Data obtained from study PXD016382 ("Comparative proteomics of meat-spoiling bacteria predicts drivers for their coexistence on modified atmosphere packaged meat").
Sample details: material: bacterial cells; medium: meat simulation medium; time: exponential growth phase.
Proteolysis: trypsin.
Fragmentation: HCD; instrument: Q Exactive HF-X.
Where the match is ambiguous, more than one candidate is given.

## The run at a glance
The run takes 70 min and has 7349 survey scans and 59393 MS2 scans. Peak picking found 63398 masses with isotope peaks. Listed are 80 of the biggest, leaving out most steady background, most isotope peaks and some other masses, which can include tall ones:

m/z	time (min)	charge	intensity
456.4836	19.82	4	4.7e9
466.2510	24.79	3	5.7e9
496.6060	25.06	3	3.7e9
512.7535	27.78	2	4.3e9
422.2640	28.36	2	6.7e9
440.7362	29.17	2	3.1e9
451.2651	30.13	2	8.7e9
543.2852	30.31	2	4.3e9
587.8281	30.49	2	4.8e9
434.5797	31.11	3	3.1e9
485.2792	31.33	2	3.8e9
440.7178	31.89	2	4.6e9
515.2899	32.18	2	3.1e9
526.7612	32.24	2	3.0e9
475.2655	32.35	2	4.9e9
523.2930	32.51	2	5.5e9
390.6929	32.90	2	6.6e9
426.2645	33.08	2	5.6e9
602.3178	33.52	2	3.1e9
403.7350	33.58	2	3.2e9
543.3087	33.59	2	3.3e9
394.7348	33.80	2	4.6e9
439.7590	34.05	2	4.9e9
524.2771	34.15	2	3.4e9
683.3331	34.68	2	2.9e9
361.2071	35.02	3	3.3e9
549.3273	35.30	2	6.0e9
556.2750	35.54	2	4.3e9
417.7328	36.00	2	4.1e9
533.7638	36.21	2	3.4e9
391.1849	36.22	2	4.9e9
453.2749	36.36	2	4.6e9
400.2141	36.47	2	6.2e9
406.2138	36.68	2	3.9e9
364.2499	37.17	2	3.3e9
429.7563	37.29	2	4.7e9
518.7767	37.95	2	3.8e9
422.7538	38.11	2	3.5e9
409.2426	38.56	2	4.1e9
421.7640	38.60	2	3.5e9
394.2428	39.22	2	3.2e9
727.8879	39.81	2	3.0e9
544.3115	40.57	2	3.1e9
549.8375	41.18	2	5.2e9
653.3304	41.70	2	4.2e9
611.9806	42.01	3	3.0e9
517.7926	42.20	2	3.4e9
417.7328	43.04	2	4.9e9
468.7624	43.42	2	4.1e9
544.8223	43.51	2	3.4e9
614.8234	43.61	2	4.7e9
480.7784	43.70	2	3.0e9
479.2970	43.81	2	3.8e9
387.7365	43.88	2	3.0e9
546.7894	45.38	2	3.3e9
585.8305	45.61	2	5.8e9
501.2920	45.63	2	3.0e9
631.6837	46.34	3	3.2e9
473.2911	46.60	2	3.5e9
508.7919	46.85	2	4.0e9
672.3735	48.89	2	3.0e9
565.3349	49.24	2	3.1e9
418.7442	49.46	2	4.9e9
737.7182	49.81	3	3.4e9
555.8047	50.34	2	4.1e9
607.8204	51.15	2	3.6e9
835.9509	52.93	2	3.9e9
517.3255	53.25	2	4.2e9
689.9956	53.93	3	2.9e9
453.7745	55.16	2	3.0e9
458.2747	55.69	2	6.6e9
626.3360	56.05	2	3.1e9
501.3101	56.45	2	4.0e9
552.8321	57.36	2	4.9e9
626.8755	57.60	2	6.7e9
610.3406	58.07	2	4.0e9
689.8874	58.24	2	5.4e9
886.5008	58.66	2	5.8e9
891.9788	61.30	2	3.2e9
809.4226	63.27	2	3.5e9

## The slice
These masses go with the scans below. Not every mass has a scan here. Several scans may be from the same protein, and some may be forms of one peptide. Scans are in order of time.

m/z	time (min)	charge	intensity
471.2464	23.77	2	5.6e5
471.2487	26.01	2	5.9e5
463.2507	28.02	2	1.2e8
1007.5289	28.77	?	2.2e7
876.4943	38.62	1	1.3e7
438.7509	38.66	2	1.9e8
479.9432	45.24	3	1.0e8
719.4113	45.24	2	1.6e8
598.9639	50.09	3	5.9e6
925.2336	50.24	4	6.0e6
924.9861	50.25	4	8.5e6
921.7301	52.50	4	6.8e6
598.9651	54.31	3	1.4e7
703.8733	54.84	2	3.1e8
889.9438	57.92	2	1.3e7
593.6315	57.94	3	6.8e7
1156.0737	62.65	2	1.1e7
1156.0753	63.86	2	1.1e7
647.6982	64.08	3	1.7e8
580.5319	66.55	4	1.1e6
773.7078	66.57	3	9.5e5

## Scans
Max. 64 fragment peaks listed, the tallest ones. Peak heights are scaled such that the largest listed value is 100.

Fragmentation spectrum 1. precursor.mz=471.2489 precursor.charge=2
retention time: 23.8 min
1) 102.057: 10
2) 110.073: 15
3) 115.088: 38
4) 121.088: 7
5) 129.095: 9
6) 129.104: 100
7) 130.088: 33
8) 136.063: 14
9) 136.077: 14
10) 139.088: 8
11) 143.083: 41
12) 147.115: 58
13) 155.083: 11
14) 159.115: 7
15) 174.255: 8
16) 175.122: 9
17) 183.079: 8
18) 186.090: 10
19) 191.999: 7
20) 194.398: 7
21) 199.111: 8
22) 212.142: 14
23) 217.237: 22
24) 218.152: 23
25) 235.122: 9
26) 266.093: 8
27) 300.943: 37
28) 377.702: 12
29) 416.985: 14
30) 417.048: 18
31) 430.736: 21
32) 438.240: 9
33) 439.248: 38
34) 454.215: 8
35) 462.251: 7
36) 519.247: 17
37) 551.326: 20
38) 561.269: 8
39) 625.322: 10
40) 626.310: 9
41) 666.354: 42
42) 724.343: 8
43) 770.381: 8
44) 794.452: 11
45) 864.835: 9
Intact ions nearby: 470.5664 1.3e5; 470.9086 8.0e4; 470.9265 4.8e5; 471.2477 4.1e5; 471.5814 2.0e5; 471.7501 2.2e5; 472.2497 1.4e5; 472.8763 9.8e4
Peak annotations:
y1: 147.115
y2: 218.152
y4: 438.240
y5: 551.326
y6: 666.354
y7: 794.452
b6: 724.343
y1-H2O: 129.104
y1-NH3: 130.088
b2-CH4SO: 212.142
prec-CH4SO^2+: 439.248
immonium Y: 136.077
Rank 1: M(ox)KDLGYAK
Assignment confidence: high

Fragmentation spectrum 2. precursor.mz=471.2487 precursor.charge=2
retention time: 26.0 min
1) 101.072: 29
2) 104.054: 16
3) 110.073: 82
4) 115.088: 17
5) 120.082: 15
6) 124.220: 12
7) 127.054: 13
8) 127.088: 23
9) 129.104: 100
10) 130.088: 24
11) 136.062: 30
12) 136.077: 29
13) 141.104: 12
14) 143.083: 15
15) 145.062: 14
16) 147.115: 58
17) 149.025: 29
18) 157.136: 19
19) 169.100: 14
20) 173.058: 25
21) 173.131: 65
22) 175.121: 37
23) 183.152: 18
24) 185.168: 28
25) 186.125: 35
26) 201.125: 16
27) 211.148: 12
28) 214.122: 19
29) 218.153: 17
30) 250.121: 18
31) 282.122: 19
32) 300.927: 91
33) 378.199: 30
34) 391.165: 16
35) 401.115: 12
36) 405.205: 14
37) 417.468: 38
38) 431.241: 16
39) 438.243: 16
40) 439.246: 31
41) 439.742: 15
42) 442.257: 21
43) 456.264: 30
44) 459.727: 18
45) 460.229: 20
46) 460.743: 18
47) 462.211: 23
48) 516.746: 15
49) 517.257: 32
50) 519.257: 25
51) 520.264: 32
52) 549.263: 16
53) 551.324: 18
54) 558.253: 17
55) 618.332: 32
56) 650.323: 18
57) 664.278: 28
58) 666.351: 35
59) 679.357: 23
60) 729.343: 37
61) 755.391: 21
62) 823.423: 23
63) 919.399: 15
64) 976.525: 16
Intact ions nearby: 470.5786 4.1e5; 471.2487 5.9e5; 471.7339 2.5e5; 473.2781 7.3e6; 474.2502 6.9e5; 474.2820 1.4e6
The same precursor as scan 1, but 2 min later. Recurring here: scan 1's y1, y2, y4, y5 and y6.
Peak annotations:
y1: 147.115
y2: 218.153
y4: 438.243
y5: 551.324
y6: 666.351
b3: 391.165
y1-H2O: 129.104
y1-NH3: 130.088
y2-NH3: 201.125
prec-CH4SO^2+: 439.246
immonium M: 104.054
immonium Y: 136.077
Rank 1: M(ox)KDLGYAK
Assignment confidence: fairly high

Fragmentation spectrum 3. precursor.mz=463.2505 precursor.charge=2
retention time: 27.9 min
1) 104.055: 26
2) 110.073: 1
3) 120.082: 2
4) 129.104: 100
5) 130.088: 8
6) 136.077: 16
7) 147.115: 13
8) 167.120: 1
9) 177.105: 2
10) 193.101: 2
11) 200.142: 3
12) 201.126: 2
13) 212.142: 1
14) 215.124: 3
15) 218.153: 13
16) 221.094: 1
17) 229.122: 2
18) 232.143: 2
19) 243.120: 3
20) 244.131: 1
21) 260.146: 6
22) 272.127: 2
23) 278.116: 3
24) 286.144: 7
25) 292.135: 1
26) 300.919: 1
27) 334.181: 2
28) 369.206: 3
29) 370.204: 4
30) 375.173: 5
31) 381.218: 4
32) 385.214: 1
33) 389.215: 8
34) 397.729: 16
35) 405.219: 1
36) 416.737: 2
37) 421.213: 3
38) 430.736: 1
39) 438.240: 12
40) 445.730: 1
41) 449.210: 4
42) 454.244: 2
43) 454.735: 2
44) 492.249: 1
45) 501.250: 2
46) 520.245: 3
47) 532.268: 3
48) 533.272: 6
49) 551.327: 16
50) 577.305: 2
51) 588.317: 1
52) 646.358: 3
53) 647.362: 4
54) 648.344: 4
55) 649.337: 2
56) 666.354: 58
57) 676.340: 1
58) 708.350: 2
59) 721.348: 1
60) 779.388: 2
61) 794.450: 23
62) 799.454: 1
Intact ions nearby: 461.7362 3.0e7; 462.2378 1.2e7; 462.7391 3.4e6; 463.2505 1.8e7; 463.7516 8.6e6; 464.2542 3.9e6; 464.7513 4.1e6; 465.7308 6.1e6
Relative to scan 2, the neutral mass is about 16.00 Da lighter. The peaks in common include that scan's y1, y2, y4, y5 and y6. Shifted by that mass: that scan's b3 to 375.173.
Peak annotations:
y1: 147.115
y2: 218.153
y3: 381.218
y4: 438.240
y5: 551.327
y6: 666.354
y7: 794.450
y7^2+: 397.729
b2: 260.146
b3: 375.173
b6: 708.350
b7: 779.388
y1-H2O: 129.104
y1-NH3: 130.088
y2-H2O: 200.142
y2-NH3: 201.126
y4-NH3: 421.213
y6-H2O: 648.344
y7-NH3^2+: 389.215
b2-NH3: 243.120
prec-H2O^2+: 454.244
prec-NH3^2+: 454.735
internal-GY-CO: 193.101
internal-GY: 221.094
internal-DL: 229.122
internal-KD: 244.131
internal-DLG: 286.144
internal-GYA: 292.135
internal-LGY: 334.181
internal-LGYA: 405.219
internal-DLGY: 449.210
immonium M: 104.055
immonium Y: 136.077
Rank 1: MKDLGYAK
Assignment confidence: high

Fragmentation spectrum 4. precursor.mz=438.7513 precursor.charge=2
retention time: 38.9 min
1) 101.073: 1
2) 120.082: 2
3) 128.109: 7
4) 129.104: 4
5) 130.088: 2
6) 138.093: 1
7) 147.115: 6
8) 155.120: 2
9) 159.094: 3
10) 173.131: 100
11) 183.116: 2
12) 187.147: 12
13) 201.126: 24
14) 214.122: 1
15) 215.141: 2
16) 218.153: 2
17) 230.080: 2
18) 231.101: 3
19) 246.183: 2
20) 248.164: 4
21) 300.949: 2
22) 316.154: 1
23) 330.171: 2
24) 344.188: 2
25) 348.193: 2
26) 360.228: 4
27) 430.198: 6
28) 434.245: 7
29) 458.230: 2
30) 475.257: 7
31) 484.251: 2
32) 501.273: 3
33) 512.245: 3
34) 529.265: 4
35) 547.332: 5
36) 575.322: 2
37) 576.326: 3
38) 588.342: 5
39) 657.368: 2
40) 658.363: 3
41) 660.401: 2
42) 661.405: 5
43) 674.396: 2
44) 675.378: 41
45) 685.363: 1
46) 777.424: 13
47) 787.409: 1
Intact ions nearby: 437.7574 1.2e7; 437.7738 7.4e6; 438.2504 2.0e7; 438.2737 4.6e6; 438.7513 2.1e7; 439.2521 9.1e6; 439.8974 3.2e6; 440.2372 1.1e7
Peak annotations:
y1: 147.115
y2: 248.164
y3: 434.245
y4: 547.332
y6: 777.424
b2: 201.126
b3: 330.171
y1-H2O: 129.104
y1-NH3: 130.088
y5-H2O: 658.363
b2-H2O: 183.116
a2: 173.131
internal-TE: 231.101
internal-TEI: 344.188
immonium W: 159.094
Rank 1: VTEIWTK
Assignment confidence: high

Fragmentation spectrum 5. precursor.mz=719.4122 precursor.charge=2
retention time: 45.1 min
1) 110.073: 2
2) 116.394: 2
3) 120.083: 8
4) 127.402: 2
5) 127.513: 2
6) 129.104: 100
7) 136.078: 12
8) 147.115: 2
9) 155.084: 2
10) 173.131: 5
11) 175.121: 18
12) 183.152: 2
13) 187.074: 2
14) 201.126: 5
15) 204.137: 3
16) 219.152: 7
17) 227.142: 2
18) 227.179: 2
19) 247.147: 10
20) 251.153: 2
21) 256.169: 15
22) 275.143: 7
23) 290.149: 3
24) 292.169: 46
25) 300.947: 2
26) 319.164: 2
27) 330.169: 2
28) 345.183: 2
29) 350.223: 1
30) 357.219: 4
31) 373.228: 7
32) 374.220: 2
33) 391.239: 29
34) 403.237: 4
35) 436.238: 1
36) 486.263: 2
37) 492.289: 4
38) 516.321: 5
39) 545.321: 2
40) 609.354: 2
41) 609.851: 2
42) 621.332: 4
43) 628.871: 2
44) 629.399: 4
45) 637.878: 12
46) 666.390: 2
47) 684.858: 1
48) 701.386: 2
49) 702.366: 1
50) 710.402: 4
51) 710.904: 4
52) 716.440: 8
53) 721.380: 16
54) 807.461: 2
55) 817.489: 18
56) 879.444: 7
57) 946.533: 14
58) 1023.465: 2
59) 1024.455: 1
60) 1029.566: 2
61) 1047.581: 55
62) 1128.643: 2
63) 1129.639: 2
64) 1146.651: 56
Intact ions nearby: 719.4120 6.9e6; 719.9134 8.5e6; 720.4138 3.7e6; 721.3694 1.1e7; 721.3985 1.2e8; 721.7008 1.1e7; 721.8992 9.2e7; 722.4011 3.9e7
Peak annotations:
y1: 175.121
y2: 290.149
y3: 403.237
y4: 516.321
y6: 716.440
y7: 817.489
y8: 946.533
y9: 1047.581
y10: 1146.651
y11^2+: 637.878
b2: 292.169
b3: 391.239
b4: 492.289
b5: 621.332
y9-H2O: 1029.566
y10-H2O: 1128.643
y11-H2O^2+: 628.871
b2-NH3: 275.143
b3-H2O: 373.228
prec-H2O^2+: 710.402
prec-NH3^2+: 710.904
internal-VT-CO: 173.131
internal-VT: 201.126
internal-LL: 227.179
internal-VTE: 330.169
immonium Y: 136.078
y10-H2O 13C: 1129.639
Rank 1: YKVTETSLLLDR
Assignment confidence: high

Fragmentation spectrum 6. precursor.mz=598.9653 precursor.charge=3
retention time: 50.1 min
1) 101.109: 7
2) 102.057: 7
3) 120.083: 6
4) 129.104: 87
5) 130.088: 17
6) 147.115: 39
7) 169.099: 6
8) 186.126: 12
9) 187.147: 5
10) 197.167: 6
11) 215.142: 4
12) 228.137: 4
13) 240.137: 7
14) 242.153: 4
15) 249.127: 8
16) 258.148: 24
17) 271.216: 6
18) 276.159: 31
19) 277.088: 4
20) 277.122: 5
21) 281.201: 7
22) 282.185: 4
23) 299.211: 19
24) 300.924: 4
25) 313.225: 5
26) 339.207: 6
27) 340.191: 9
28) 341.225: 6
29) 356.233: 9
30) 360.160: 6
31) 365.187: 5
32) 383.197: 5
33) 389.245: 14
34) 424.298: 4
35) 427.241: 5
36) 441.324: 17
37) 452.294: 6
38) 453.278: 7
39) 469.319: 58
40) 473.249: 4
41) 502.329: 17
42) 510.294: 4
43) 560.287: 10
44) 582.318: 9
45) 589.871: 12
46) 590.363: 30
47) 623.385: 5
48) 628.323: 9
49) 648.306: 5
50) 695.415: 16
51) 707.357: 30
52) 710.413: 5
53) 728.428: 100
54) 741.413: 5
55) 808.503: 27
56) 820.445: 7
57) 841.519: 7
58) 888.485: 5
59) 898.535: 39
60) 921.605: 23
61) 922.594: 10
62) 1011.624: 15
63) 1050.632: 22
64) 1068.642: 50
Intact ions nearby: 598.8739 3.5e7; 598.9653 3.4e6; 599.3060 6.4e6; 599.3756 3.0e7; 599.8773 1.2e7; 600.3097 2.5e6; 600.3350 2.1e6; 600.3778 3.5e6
Peak annotations:
y6: 628.323
y7: 741.413
y8: 888.485
y11^2+: 648.306
b4-H2O: 383.197
a1: 102.057
immonium F: 120.083
Rank 1: EGLTVMEM(ox)FISTHGAR
Assignment confidence: low
Close rivals: EGLTVM(ox)EMFISTHGAR (low)
Positional isomers that this scan does not fully resolve.

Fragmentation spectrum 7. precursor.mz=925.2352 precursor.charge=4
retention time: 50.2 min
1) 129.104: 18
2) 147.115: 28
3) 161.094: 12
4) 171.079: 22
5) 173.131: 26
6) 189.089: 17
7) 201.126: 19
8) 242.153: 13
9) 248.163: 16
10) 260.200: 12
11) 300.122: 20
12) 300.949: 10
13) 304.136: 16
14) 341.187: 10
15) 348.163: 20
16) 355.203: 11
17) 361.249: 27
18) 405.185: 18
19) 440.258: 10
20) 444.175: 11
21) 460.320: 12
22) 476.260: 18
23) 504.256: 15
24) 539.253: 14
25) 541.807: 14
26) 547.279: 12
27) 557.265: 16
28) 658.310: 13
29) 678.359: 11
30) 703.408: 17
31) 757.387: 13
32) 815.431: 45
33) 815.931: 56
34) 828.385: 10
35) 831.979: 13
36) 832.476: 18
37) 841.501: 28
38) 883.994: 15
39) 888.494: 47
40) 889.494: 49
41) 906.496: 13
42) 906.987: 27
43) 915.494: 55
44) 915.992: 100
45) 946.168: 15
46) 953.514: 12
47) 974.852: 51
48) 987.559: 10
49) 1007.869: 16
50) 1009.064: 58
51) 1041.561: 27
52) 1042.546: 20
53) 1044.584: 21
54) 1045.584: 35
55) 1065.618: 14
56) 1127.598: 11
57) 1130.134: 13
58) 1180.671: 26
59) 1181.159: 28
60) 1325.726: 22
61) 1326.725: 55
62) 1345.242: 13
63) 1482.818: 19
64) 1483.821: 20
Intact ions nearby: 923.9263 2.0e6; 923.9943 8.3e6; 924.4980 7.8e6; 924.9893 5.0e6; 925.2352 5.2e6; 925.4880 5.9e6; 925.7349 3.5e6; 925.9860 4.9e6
Peak annotations:
y1: 147.115
y2: 248.163
y10^2+: 541.807
y16^2+: 831.979
y19^2+: 1009.064
y20^2+: 1065.618
y21^2+: 1130.134
y22^2+: 1180.671
y27^3+: 974.852
y28^3+: 1007.869
y29^3+: 1041.561
b2: 189.089
y1-H2O: 129.104
b2-H2O: 171.079
b3-H2O: 300.122
b5-H2O: 444.175
b6-H2O: 557.265
b7-H2O: 658.310
b8-H2O: 757.387
a2: 161.094
internal-PEK: 355.203
y16^2+ 13C: 832.476
Rank 1: STESGLTVSM(ox)NDVTELPEKPAILADAHQQVATVTK at M+1
Assignment confidence: fairly high

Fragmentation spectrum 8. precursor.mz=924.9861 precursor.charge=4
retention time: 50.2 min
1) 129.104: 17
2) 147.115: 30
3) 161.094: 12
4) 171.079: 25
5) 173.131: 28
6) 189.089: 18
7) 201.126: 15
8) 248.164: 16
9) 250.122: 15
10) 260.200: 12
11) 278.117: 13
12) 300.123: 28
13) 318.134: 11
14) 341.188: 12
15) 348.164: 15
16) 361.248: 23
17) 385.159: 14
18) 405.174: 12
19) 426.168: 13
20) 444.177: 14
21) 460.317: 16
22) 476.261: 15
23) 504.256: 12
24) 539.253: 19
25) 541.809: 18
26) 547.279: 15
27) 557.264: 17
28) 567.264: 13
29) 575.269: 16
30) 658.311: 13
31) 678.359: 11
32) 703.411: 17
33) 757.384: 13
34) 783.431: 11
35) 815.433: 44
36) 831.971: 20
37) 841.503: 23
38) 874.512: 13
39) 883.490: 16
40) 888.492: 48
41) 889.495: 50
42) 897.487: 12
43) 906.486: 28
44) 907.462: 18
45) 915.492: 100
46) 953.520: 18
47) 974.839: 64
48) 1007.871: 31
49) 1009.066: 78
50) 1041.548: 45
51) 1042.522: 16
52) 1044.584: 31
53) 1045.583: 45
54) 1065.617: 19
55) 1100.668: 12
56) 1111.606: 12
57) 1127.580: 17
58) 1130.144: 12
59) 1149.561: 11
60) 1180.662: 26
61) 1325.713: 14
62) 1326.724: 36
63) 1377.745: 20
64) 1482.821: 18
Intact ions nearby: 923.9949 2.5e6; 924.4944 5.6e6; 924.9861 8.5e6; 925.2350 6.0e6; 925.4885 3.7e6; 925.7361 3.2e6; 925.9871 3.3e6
Peak annotations:
y1: 147.115
y2: 248.164
y8: 874.512
y10^2+: 541.809
y16^2+: 831.971
y19^2+: 1009.066
y20^2+: 1065.617
y21^2+: 1130.144
y22^2+: 1180.662
y27^3+: 974.839
y28^3+: 1007.871
y29^3+: 1041.548
b2: 189.089
b3: 318.134
b6: 575.269
y1-H2O: 129.104
b2-H2O: 171.079
b3-H2O: 300.123
b5-H2O: 444.177
b6-H2O: 557.264
b7-H2O: 658.311
b8-H2O: 757.384
a2: 161.094
a6: 547.279
Rank 1: STESGLTVSM(ox)NDVTELPEKPAILADAHQQVATVTK
Assignment confidence: fairly high

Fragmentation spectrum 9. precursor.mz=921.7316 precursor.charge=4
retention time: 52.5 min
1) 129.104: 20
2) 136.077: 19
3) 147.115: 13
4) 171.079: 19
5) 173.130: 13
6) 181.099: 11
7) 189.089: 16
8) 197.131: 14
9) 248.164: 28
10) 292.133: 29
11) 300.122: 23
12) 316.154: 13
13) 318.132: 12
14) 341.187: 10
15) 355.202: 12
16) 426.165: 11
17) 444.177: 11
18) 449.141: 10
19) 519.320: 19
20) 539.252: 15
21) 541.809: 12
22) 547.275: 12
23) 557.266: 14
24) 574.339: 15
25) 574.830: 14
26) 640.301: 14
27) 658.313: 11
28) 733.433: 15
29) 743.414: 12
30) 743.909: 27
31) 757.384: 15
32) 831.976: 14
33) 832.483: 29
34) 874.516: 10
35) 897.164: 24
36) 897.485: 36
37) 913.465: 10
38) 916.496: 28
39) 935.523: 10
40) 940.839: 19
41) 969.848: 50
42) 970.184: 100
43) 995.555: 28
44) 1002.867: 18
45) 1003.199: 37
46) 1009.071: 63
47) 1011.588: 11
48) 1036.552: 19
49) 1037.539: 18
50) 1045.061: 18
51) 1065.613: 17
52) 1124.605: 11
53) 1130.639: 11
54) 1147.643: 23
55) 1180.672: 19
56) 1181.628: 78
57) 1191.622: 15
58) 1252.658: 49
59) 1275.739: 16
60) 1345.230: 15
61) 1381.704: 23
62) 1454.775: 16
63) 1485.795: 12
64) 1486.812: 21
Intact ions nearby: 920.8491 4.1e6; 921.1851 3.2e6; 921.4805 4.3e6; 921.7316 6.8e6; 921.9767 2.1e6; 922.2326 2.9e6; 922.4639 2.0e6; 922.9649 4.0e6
Peak annotations:
y1: 147.115
y2: 248.164
y5: 519.320
y8: 874.516
y10^2+: 541.809
y16^2+: 831.976
y19^2+: 1009.071
y20^2+: 1065.613
y22^2+: 1180.672
y25^2+: 1345.230
y26^3+: 940.839
y27^3+: 969.848
y28^3+: 1002.867
y29^3+: 1036.552
b2: 189.089
b3: 318.132
y1-H2O: 129.104
b2-H2O: 171.079
b3-H2O: 300.122
b5-H2O: 444.177
b6-H2O: 557.266
b7-H2O: 658.313
b8-H2O: 757.384
internal-DVT: 316.154
internal-PEK: 355.202
internal-SMN(deam)D: 449.141
y16^2+ 13C: 832.483
y27^3+ 13C: 970.184
y28^3+ 13C: 1003.199
Rank 1: STESGLTVSMN(deam)DVTELPEKPAILADAHQQVATVTK at M+2
Assignment confidence: medium
Close rivals: STESGLTVSMNDVTELPEKPAILADAHQQVATVTK at M+3 (very low)
A deamidated peptide is hard to tell from a heavier isotope of the unmodified one.

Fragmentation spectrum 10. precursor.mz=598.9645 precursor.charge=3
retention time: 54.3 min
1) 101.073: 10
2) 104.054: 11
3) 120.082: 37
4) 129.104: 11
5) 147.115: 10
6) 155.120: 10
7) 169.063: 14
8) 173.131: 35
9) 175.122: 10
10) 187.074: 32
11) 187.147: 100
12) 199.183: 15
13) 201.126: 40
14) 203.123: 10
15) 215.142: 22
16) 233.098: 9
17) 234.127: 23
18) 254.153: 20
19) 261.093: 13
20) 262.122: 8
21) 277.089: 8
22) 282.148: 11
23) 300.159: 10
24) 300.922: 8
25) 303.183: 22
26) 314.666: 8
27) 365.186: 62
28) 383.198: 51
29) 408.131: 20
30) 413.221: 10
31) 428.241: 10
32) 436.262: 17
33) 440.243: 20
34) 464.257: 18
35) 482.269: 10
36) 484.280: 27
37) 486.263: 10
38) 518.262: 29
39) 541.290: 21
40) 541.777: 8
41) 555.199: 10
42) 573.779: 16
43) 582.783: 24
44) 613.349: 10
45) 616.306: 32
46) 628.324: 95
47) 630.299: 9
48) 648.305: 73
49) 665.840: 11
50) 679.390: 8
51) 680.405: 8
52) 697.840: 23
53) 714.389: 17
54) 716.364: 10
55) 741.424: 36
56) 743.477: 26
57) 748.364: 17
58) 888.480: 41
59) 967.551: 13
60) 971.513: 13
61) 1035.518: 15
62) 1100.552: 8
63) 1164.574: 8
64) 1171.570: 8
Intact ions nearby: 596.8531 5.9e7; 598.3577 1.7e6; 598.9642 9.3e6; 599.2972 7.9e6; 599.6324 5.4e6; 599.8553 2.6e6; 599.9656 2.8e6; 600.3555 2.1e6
Peak annotations:
y1: 175.122
y3: 303.183
y4: 440.243
y5: 541.290
y6: 628.324
y6^2+: 314.666
y8: 888.480
y9: 1035.518
y9^2+: 518.262
y10^2+: 582.783
y11^2+: 648.305
y12^2+: 697.840
y13^2+: 748.364
b2: 187.074
b3: 300.159
y9-CH4SO: 971.513
y9-CH4SO^2+: 486.263
y10-H2O^2+: 573.779
y11-CH4SO^2+: 616.306
y12-CH4SO^2+: 665.840
y13-CH4SO^2+: 716.364
b2-H2O: 169.063
b3-H2O: 282.148
b4-H2O: 383.198
b5-H2O: 482.269
internal-TV-CO: 173.131
internal-LT-CO: 187.147
internal-TV: 201.126
internal-LT: 215.142
internal-ME-CO: 233.098
internal-ME: 261.093
internal-EM(ox): 277.089
internal-MEM(ox): 408.131
internal-MEM(ox)F: 555.199
immonium M: 104.054
immonium F: 120.082
Rank 1: EGLTVMEM(ox)FISTHGAR
Assignment confidence: high

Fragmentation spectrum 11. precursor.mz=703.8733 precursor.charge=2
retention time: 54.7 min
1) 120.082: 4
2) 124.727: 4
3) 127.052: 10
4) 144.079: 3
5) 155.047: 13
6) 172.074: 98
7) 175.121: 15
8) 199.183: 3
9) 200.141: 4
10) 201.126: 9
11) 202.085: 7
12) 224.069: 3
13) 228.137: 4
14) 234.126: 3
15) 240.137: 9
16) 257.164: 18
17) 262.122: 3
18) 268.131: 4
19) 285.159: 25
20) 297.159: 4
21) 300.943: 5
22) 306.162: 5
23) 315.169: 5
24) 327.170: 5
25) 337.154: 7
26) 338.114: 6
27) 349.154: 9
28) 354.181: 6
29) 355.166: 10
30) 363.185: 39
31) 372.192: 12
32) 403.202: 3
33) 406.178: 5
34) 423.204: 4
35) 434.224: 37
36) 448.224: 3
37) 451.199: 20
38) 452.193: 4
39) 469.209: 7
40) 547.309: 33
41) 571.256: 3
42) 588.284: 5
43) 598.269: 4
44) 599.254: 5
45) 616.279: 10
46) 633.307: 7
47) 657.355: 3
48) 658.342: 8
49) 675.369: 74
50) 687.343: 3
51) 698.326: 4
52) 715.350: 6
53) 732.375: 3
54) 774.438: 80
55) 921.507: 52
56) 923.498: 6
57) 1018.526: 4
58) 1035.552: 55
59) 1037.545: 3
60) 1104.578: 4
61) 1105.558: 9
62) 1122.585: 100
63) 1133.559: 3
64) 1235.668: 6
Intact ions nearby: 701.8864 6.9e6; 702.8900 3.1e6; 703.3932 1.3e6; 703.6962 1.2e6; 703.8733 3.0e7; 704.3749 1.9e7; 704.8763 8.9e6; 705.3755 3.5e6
Peak annotations:
y1: 175.121
y2: 306.162
y3: 363.185
y4: 434.224
y5: 547.309
y6: 675.369
y7: 774.438
y8: 921.507
y9: 1035.552
y10: 1122.585
y11: 1235.668
b2: 172.074
b3: 285.159
b4: 372.192
b6: 633.307
b7: 732.375
y6-NH3: 658.342
y9-NH3: 1018.526
y10-H2O: 1104.578
y10-NH3: 1105.558
b2-NH3: 155.047
b3-NH3: 268.131
b4-H2O: 354.181
b4-NH3: 355.166
b5-NH3: 469.209
b6-NH3: 616.279
b7-NH3: 715.350
a2: 144.079
a3: 257.164
internal-NI-CO: 200.141
internal-IS: 201.126
internal-SN: 202.085
internal-NI: 228.137
internal-NF-CO: 234.126
internal-NF: 262.122
internal-NIS-H2O: 297.159
internal-NIS: 315.169
internal-SNF: 349.154
internal-SNFV: 448.224
immonium F: 120.082
Rank 1: GNISNFVQLAGMR
Assignment confidence: high

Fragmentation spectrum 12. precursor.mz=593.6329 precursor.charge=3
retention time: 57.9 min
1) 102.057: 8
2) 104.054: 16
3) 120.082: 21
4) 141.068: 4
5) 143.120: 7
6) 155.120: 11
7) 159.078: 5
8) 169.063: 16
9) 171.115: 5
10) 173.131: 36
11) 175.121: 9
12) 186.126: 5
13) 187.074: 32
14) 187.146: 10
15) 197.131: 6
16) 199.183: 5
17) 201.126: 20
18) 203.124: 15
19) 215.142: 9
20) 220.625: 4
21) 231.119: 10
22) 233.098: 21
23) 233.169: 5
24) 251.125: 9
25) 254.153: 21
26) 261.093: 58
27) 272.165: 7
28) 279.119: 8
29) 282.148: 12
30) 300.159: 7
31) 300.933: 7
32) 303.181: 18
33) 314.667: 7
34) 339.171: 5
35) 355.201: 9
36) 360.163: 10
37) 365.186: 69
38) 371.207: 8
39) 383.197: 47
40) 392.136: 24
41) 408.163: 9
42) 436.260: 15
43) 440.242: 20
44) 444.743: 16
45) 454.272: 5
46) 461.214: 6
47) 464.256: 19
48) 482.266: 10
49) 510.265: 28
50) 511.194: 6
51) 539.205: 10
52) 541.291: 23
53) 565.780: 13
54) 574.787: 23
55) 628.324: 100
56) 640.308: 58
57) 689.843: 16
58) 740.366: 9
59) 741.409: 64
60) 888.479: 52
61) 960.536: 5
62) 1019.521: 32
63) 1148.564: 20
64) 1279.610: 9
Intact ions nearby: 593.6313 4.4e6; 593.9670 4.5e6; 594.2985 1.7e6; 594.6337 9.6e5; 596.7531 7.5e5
Compared with scan 10, this peptide measures about 15.99 Da lighter. Shared peaks include that scan's b3, y1, y3, y4, y5, y6, y6^2+ and y8. Moved by the same mass, divided by the ion's charge: that scan's y9 to 1019.521, y9^2+ to 510.265, y10^2+ to 574.787, y11^2+ to 640.308, y12^2+ to 689.843.
Peak annotations:
y1: 175.121
y3: 303.181
y4: 440.242
y4^2+: 220.625
y5: 541.291
y6: 628.324
y6^2+: 314.667
y7: 741.409
y7^2+: 371.207
y8: 888.479
y8^2+: 444.743
y9: 1019.521
y9^2+: 510.265
y10: 1148.564
y10^2+: 574.787
y11: 1279.610
y11^2+: 640.308
y12^2+: 689.843
y13^2+: 740.366
b2: 187.074
b3: 300.159
y10-H2O^2+: 565.780
b2-H2O: 169.063
b3-H2O: 282.148
b4-H2O: 383.197
b5-H2O: 482.266
a1: 102.057
a2: 159.078
a3: 272.165
internal-GL-CO: 143.120
internal-GL: 171.115
internal-TV-CO: 173.131
internal-LT-CO: 187.146
internal-LT-H2O: 197.131
internal-TV: 201.126
internal-VM-CO: 203.124
internal-LT: 215.142
internal-VM: 231.119
internal-ME-CO: 233.098
internal-MF-CO: 251.125
internal-ME: 261.093
internal-MF: 279.119
internal-VME: 360.163
internal-MEM: 392.136
internal-EMF: 408.163
internal-TVME: 461.214
internal-MEMF: 539.205
immonium M: 104.054
immonium F: 120.082
Rank 1: EGLTVMEMFISTHGAR
Assignment confidence: high

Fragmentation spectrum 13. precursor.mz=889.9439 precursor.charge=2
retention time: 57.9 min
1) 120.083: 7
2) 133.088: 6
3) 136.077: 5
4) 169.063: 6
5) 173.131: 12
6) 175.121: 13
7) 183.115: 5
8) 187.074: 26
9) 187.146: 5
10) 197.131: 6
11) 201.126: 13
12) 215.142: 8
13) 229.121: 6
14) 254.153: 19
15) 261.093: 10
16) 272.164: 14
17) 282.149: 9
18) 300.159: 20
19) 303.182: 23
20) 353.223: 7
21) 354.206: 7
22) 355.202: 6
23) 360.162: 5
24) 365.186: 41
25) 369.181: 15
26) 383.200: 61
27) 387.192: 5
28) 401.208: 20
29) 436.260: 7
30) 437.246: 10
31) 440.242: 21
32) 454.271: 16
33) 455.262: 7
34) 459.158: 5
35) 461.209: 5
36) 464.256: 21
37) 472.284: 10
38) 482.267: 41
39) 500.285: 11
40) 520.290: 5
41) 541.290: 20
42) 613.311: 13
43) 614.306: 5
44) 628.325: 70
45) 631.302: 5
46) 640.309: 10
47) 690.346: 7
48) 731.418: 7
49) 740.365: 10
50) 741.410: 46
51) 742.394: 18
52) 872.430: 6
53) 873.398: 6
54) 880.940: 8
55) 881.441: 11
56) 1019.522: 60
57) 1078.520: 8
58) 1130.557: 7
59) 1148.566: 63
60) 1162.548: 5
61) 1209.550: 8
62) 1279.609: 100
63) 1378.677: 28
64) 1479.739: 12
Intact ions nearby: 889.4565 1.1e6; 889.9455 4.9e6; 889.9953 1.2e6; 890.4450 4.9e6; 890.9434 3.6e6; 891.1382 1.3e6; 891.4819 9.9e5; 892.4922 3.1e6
Same neutral mass as scan 12, in a different charge state and at about the same time. The peaks in common include scan 12's y5, y6, y7, y9, y10, y11, y11^2+ and y13^2+.
Peak annotations:
y1: 175.121
y3: 303.182
y4: 440.242
y5: 541.290
y6: 628.325
y7: 741.410
y9: 1019.522
y10: 1148.566
y11: 1279.609
y11^2+: 640.309
y12: 1378.677
y13: 1479.739
y13^2+: 740.365
b2: 187.074
b3: 300.159
b4: 401.208
y10-H2O: 1130.557
y11-H2O^2+: 631.302
b2-H2O: 169.063
b3-H2O: 282.149
b4-H2O: 383.200
b5-H2O: 482.267
b6-H2O: 613.311
b8-H2O: 873.398
a3: 272.164
prec-H2O^2+: 880.940
internal-TV-CO: 173.131
internal-TV-H2O: 183.115
internal-LT-CO: 187.146
internal-LT-H2O: 197.131
internal-TV: 201.126
internal-LT: 215.142
internal-ME: 261.093
internal-VME: 360.162
internal-TVME: 461.209
immonium F: 120.083
prec-H2O^2+ 13C: 881.441
Rank 1: EGLTVMEMFISTHGAR
Assignment confidence: high

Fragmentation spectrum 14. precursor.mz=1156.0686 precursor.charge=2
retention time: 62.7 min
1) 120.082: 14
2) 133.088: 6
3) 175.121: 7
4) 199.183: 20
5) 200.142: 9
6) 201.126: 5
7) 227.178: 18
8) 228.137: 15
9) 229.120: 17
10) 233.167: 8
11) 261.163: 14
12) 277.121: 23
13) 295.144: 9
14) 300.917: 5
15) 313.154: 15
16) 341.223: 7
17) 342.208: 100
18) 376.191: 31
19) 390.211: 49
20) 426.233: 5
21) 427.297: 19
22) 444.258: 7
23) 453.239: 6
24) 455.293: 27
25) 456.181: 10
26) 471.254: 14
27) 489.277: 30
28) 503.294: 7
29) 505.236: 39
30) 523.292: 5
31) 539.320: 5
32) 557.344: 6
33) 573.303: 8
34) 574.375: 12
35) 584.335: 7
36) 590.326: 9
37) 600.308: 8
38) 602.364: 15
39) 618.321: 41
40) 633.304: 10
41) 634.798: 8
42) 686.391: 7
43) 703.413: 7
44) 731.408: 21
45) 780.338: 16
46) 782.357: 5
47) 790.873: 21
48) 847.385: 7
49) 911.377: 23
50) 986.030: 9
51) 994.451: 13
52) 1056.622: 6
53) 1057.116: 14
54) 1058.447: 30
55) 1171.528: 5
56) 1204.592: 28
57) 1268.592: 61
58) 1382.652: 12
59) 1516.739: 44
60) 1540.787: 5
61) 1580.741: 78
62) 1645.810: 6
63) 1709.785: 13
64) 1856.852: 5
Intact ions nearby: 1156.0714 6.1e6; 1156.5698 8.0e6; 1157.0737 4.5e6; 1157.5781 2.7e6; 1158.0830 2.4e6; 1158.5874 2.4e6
Peak annotations:
y1: 175.121
y4: 390.211
y5: 505.236
y6: 633.304
y7: 780.338
y8: 911.377
y9: 1058.447
y10: 1171.528
y11: 1268.592
y11^2+: 634.798
y12: 1382.652
y14: 1580.741
y14^2+: 790.873
y15: 1709.785
y16: 1856.852
b2: 227.178
b3: 342.208
b4: 455.293
b5: 602.364
b6: 731.408
y8-CH4SO: 847.385
y9-CH4SO: 994.451
y11-CH4SO: 1204.592
y14-CH4SO: 1516.739
y14-NH3^2+: 782.357
a2: 199.183
a4: 427.297
a6: 703.413
internal-ID-CO: 201.126
internal-ID: 229.120
internal-LF-CO: 233.167
internal-LF: 261.163
internal-FE: 277.121
internal-PTN-H2O: 295.144
internal-PTN: 313.154
internal-DLF: 376.191
internal-IDLF: 489.277
internal-PTNPI: 523.292
immonium F: 120.082
Rank 1: LIDLFEPTNPIFMM(ox)QDSGAR
Assignment confidence: fairly high

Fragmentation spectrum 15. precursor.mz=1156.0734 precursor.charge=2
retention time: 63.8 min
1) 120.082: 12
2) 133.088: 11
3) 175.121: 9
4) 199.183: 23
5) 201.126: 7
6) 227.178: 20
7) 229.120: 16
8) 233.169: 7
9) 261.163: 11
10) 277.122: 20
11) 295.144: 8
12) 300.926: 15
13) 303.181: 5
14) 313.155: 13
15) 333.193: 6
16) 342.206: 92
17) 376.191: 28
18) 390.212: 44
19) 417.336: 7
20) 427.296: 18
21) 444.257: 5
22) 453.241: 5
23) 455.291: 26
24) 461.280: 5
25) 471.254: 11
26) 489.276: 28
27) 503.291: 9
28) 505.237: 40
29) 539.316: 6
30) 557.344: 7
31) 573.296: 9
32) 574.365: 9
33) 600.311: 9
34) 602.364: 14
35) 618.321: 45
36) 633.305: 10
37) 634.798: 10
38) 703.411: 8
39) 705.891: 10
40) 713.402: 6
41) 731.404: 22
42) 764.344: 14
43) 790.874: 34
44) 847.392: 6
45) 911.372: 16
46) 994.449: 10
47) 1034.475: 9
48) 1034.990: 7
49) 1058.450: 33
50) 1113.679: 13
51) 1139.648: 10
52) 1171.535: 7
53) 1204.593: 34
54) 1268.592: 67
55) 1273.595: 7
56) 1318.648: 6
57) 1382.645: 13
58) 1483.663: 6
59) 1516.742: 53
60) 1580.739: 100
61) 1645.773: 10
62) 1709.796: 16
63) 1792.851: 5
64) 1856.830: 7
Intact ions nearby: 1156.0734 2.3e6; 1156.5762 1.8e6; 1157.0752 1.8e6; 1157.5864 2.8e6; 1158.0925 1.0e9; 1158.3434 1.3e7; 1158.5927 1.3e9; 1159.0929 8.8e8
The same precursor as scan 14. A modification may sit on another residue here, which would move the fragments between the two sites. Recurring here: scan 14's y10, y11, y11^2+, y12, y14, y14^2+, y15 and y16.
Peak annotations:
y1: 175.121
y3: 303.181
y4: 390.212
y5: 505.237
y6: 633.305
y7: 764.344
y8: 911.372
y9: 1058.450
y10: 1171.535
y11: 1268.592
y11^2+: 634.798
y12: 1382.645
y14: 1580.739
y14^2+: 790.874
y15: 1709.796
y16: 1856.830
b2: 227.178
b3: 342.206
b4: 455.291
b5: 602.364
b6: 731.404
y9-CH4SO: 994.449
y11-CH4SO: 1204.593
y14-CH4SO: 1516.742
y15-CH4SO: 1645.773
y16-CH4SO: 1792.851
y18-NH3^2+: 1034.475
b6-H2O: 713.402
a2: 199.183
a4: 427.296
a5: 574.365
a6: 703.411
internal-ID-CO: 201.126
internal-ID: 229.120
internal-LF-CO: 233.169
internal-LF: 261.163
internal-FE: 277.122
internal-PTN-H2O: 295.144
internal-PTN: 313.155
internal-DLF: 376.191
internal-IDLF: 489.276
immonium F: 120.082
Rank 1: LIDLFEPTNPIFM(ox)MQDSGAR
Assignment confidence: high

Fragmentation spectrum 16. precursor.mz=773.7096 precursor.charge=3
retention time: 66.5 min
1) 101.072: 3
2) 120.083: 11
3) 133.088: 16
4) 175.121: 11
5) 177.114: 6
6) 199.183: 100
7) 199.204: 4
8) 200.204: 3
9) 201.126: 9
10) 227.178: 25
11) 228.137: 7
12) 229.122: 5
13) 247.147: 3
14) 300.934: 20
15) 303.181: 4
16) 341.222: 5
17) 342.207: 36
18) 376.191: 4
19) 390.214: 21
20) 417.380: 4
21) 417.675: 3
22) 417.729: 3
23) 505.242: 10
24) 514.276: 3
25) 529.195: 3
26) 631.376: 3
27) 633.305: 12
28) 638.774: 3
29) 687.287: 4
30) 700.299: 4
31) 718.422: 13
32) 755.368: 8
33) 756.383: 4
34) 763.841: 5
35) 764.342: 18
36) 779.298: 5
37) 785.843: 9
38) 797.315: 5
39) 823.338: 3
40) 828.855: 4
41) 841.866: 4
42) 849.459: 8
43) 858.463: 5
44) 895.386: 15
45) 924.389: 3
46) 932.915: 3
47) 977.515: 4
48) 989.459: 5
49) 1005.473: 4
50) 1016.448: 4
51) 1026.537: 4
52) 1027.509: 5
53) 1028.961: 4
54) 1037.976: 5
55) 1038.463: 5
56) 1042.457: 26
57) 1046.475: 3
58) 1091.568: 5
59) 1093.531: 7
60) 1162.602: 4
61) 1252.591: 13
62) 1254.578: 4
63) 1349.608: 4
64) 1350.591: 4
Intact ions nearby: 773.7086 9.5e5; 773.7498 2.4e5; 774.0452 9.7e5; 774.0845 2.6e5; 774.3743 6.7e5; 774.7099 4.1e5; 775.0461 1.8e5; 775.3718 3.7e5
Relative to scan 15, the neutral mass is about 7.97 Da heavier. Shared peaks include that scan's b2, b3, y1, y3, y4, y5, y6 and y7.
Peak annotations:
y1: 175.121
y3: 303.181
y4: 390.214
y5: 505.242
y6: 633.305
y7: 764.342
y8: 895.386
y9: 1042.457
y11: 1252.591
y16^2+: 932.915
y17^2+: 989.459
b2: 227.178
b3: 342.207
b6: 755.368
y12-NH3: 1349.608
y16-NH3^2+: 924.389
y18-NH3^2+: 1038.463
a2: 199.183
internal-ID-CO: 201.126
internal-ID: 229.122
internal-DLF: 376.191
internal-DLFE(al): 529.195
immonium Q: 101.072
immonium F: 120.083
Rank 1: LIDLFEPTNPIFMMQDSGAR with an aluminium ion in place of three protons (+23.958 Da) (unlocalised)
Assignment confidence: fairly high

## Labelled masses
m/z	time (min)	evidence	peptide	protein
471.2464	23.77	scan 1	M(ox)KDLGYAK	rpoC
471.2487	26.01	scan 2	M(ox)KDLGYAK	rpoC
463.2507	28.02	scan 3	MKDLGYAK	rpoC
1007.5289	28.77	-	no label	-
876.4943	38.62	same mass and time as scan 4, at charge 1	VTEIWTK	rpoC
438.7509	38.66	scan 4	VTEIWTK	rpoC
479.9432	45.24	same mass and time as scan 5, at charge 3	YKVTETSLLLDR	rpoC
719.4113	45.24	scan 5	YKVTETSLLLDR	rpoC
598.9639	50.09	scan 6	EGLTVMEM(ox)FISTHGAR (site uncertain)	rpoC
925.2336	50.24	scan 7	STESGLTVSM(ox)NDVTELPEKPAILADAHQQVATVTK at M+1	rpoC
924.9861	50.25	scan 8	STESGLTVSM(ox)NDVTELPEKPAILADAHQQVATVTK	rpoC
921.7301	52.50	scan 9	STESGLTVSMN(deam)DVTELPEKPAILADAHQQVATVTK at M+2 (uncertain)	rpoC
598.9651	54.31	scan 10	EGLTVMEM(ox)FISTHGAR	rpoC
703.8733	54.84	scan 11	GNISNFVQLAGMR	rpoC
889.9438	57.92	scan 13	EGLTVMEMFISTHGAR	rpoC
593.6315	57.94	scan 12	EGLTVMEMFISTHGAR	rpoC
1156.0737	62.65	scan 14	LIDLFEPTNPIFMM(ox)QDSGAR	rpoC
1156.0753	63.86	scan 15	LIDLFEPTNPIFM(ox)MQDSGAR	rpoC
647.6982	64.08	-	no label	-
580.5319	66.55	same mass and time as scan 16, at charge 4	LIDLFEPTNPIFMMQDSGAR + an aluminium ion in place of three protons (+23.958 Da) (site open)	rpoC
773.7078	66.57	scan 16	LIDLFEPTNPIFMMQDSGAR and an aluminium ion in place of three protons (+23.958 Da), position not fixed by the fragments	rpoC

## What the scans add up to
- Scans 1, 2, 3, 4, 5, 6, 7, 8, 9, 10, 11, 12, 13, 14, 15 and 16: 7 peptides of DNA-directed RNA polymerase subunit beta' (rpoC, A0A9Q3SUC4). These scans cover residues 632-686, 702-708, 717-749 and 770-785 of its 1220 residues.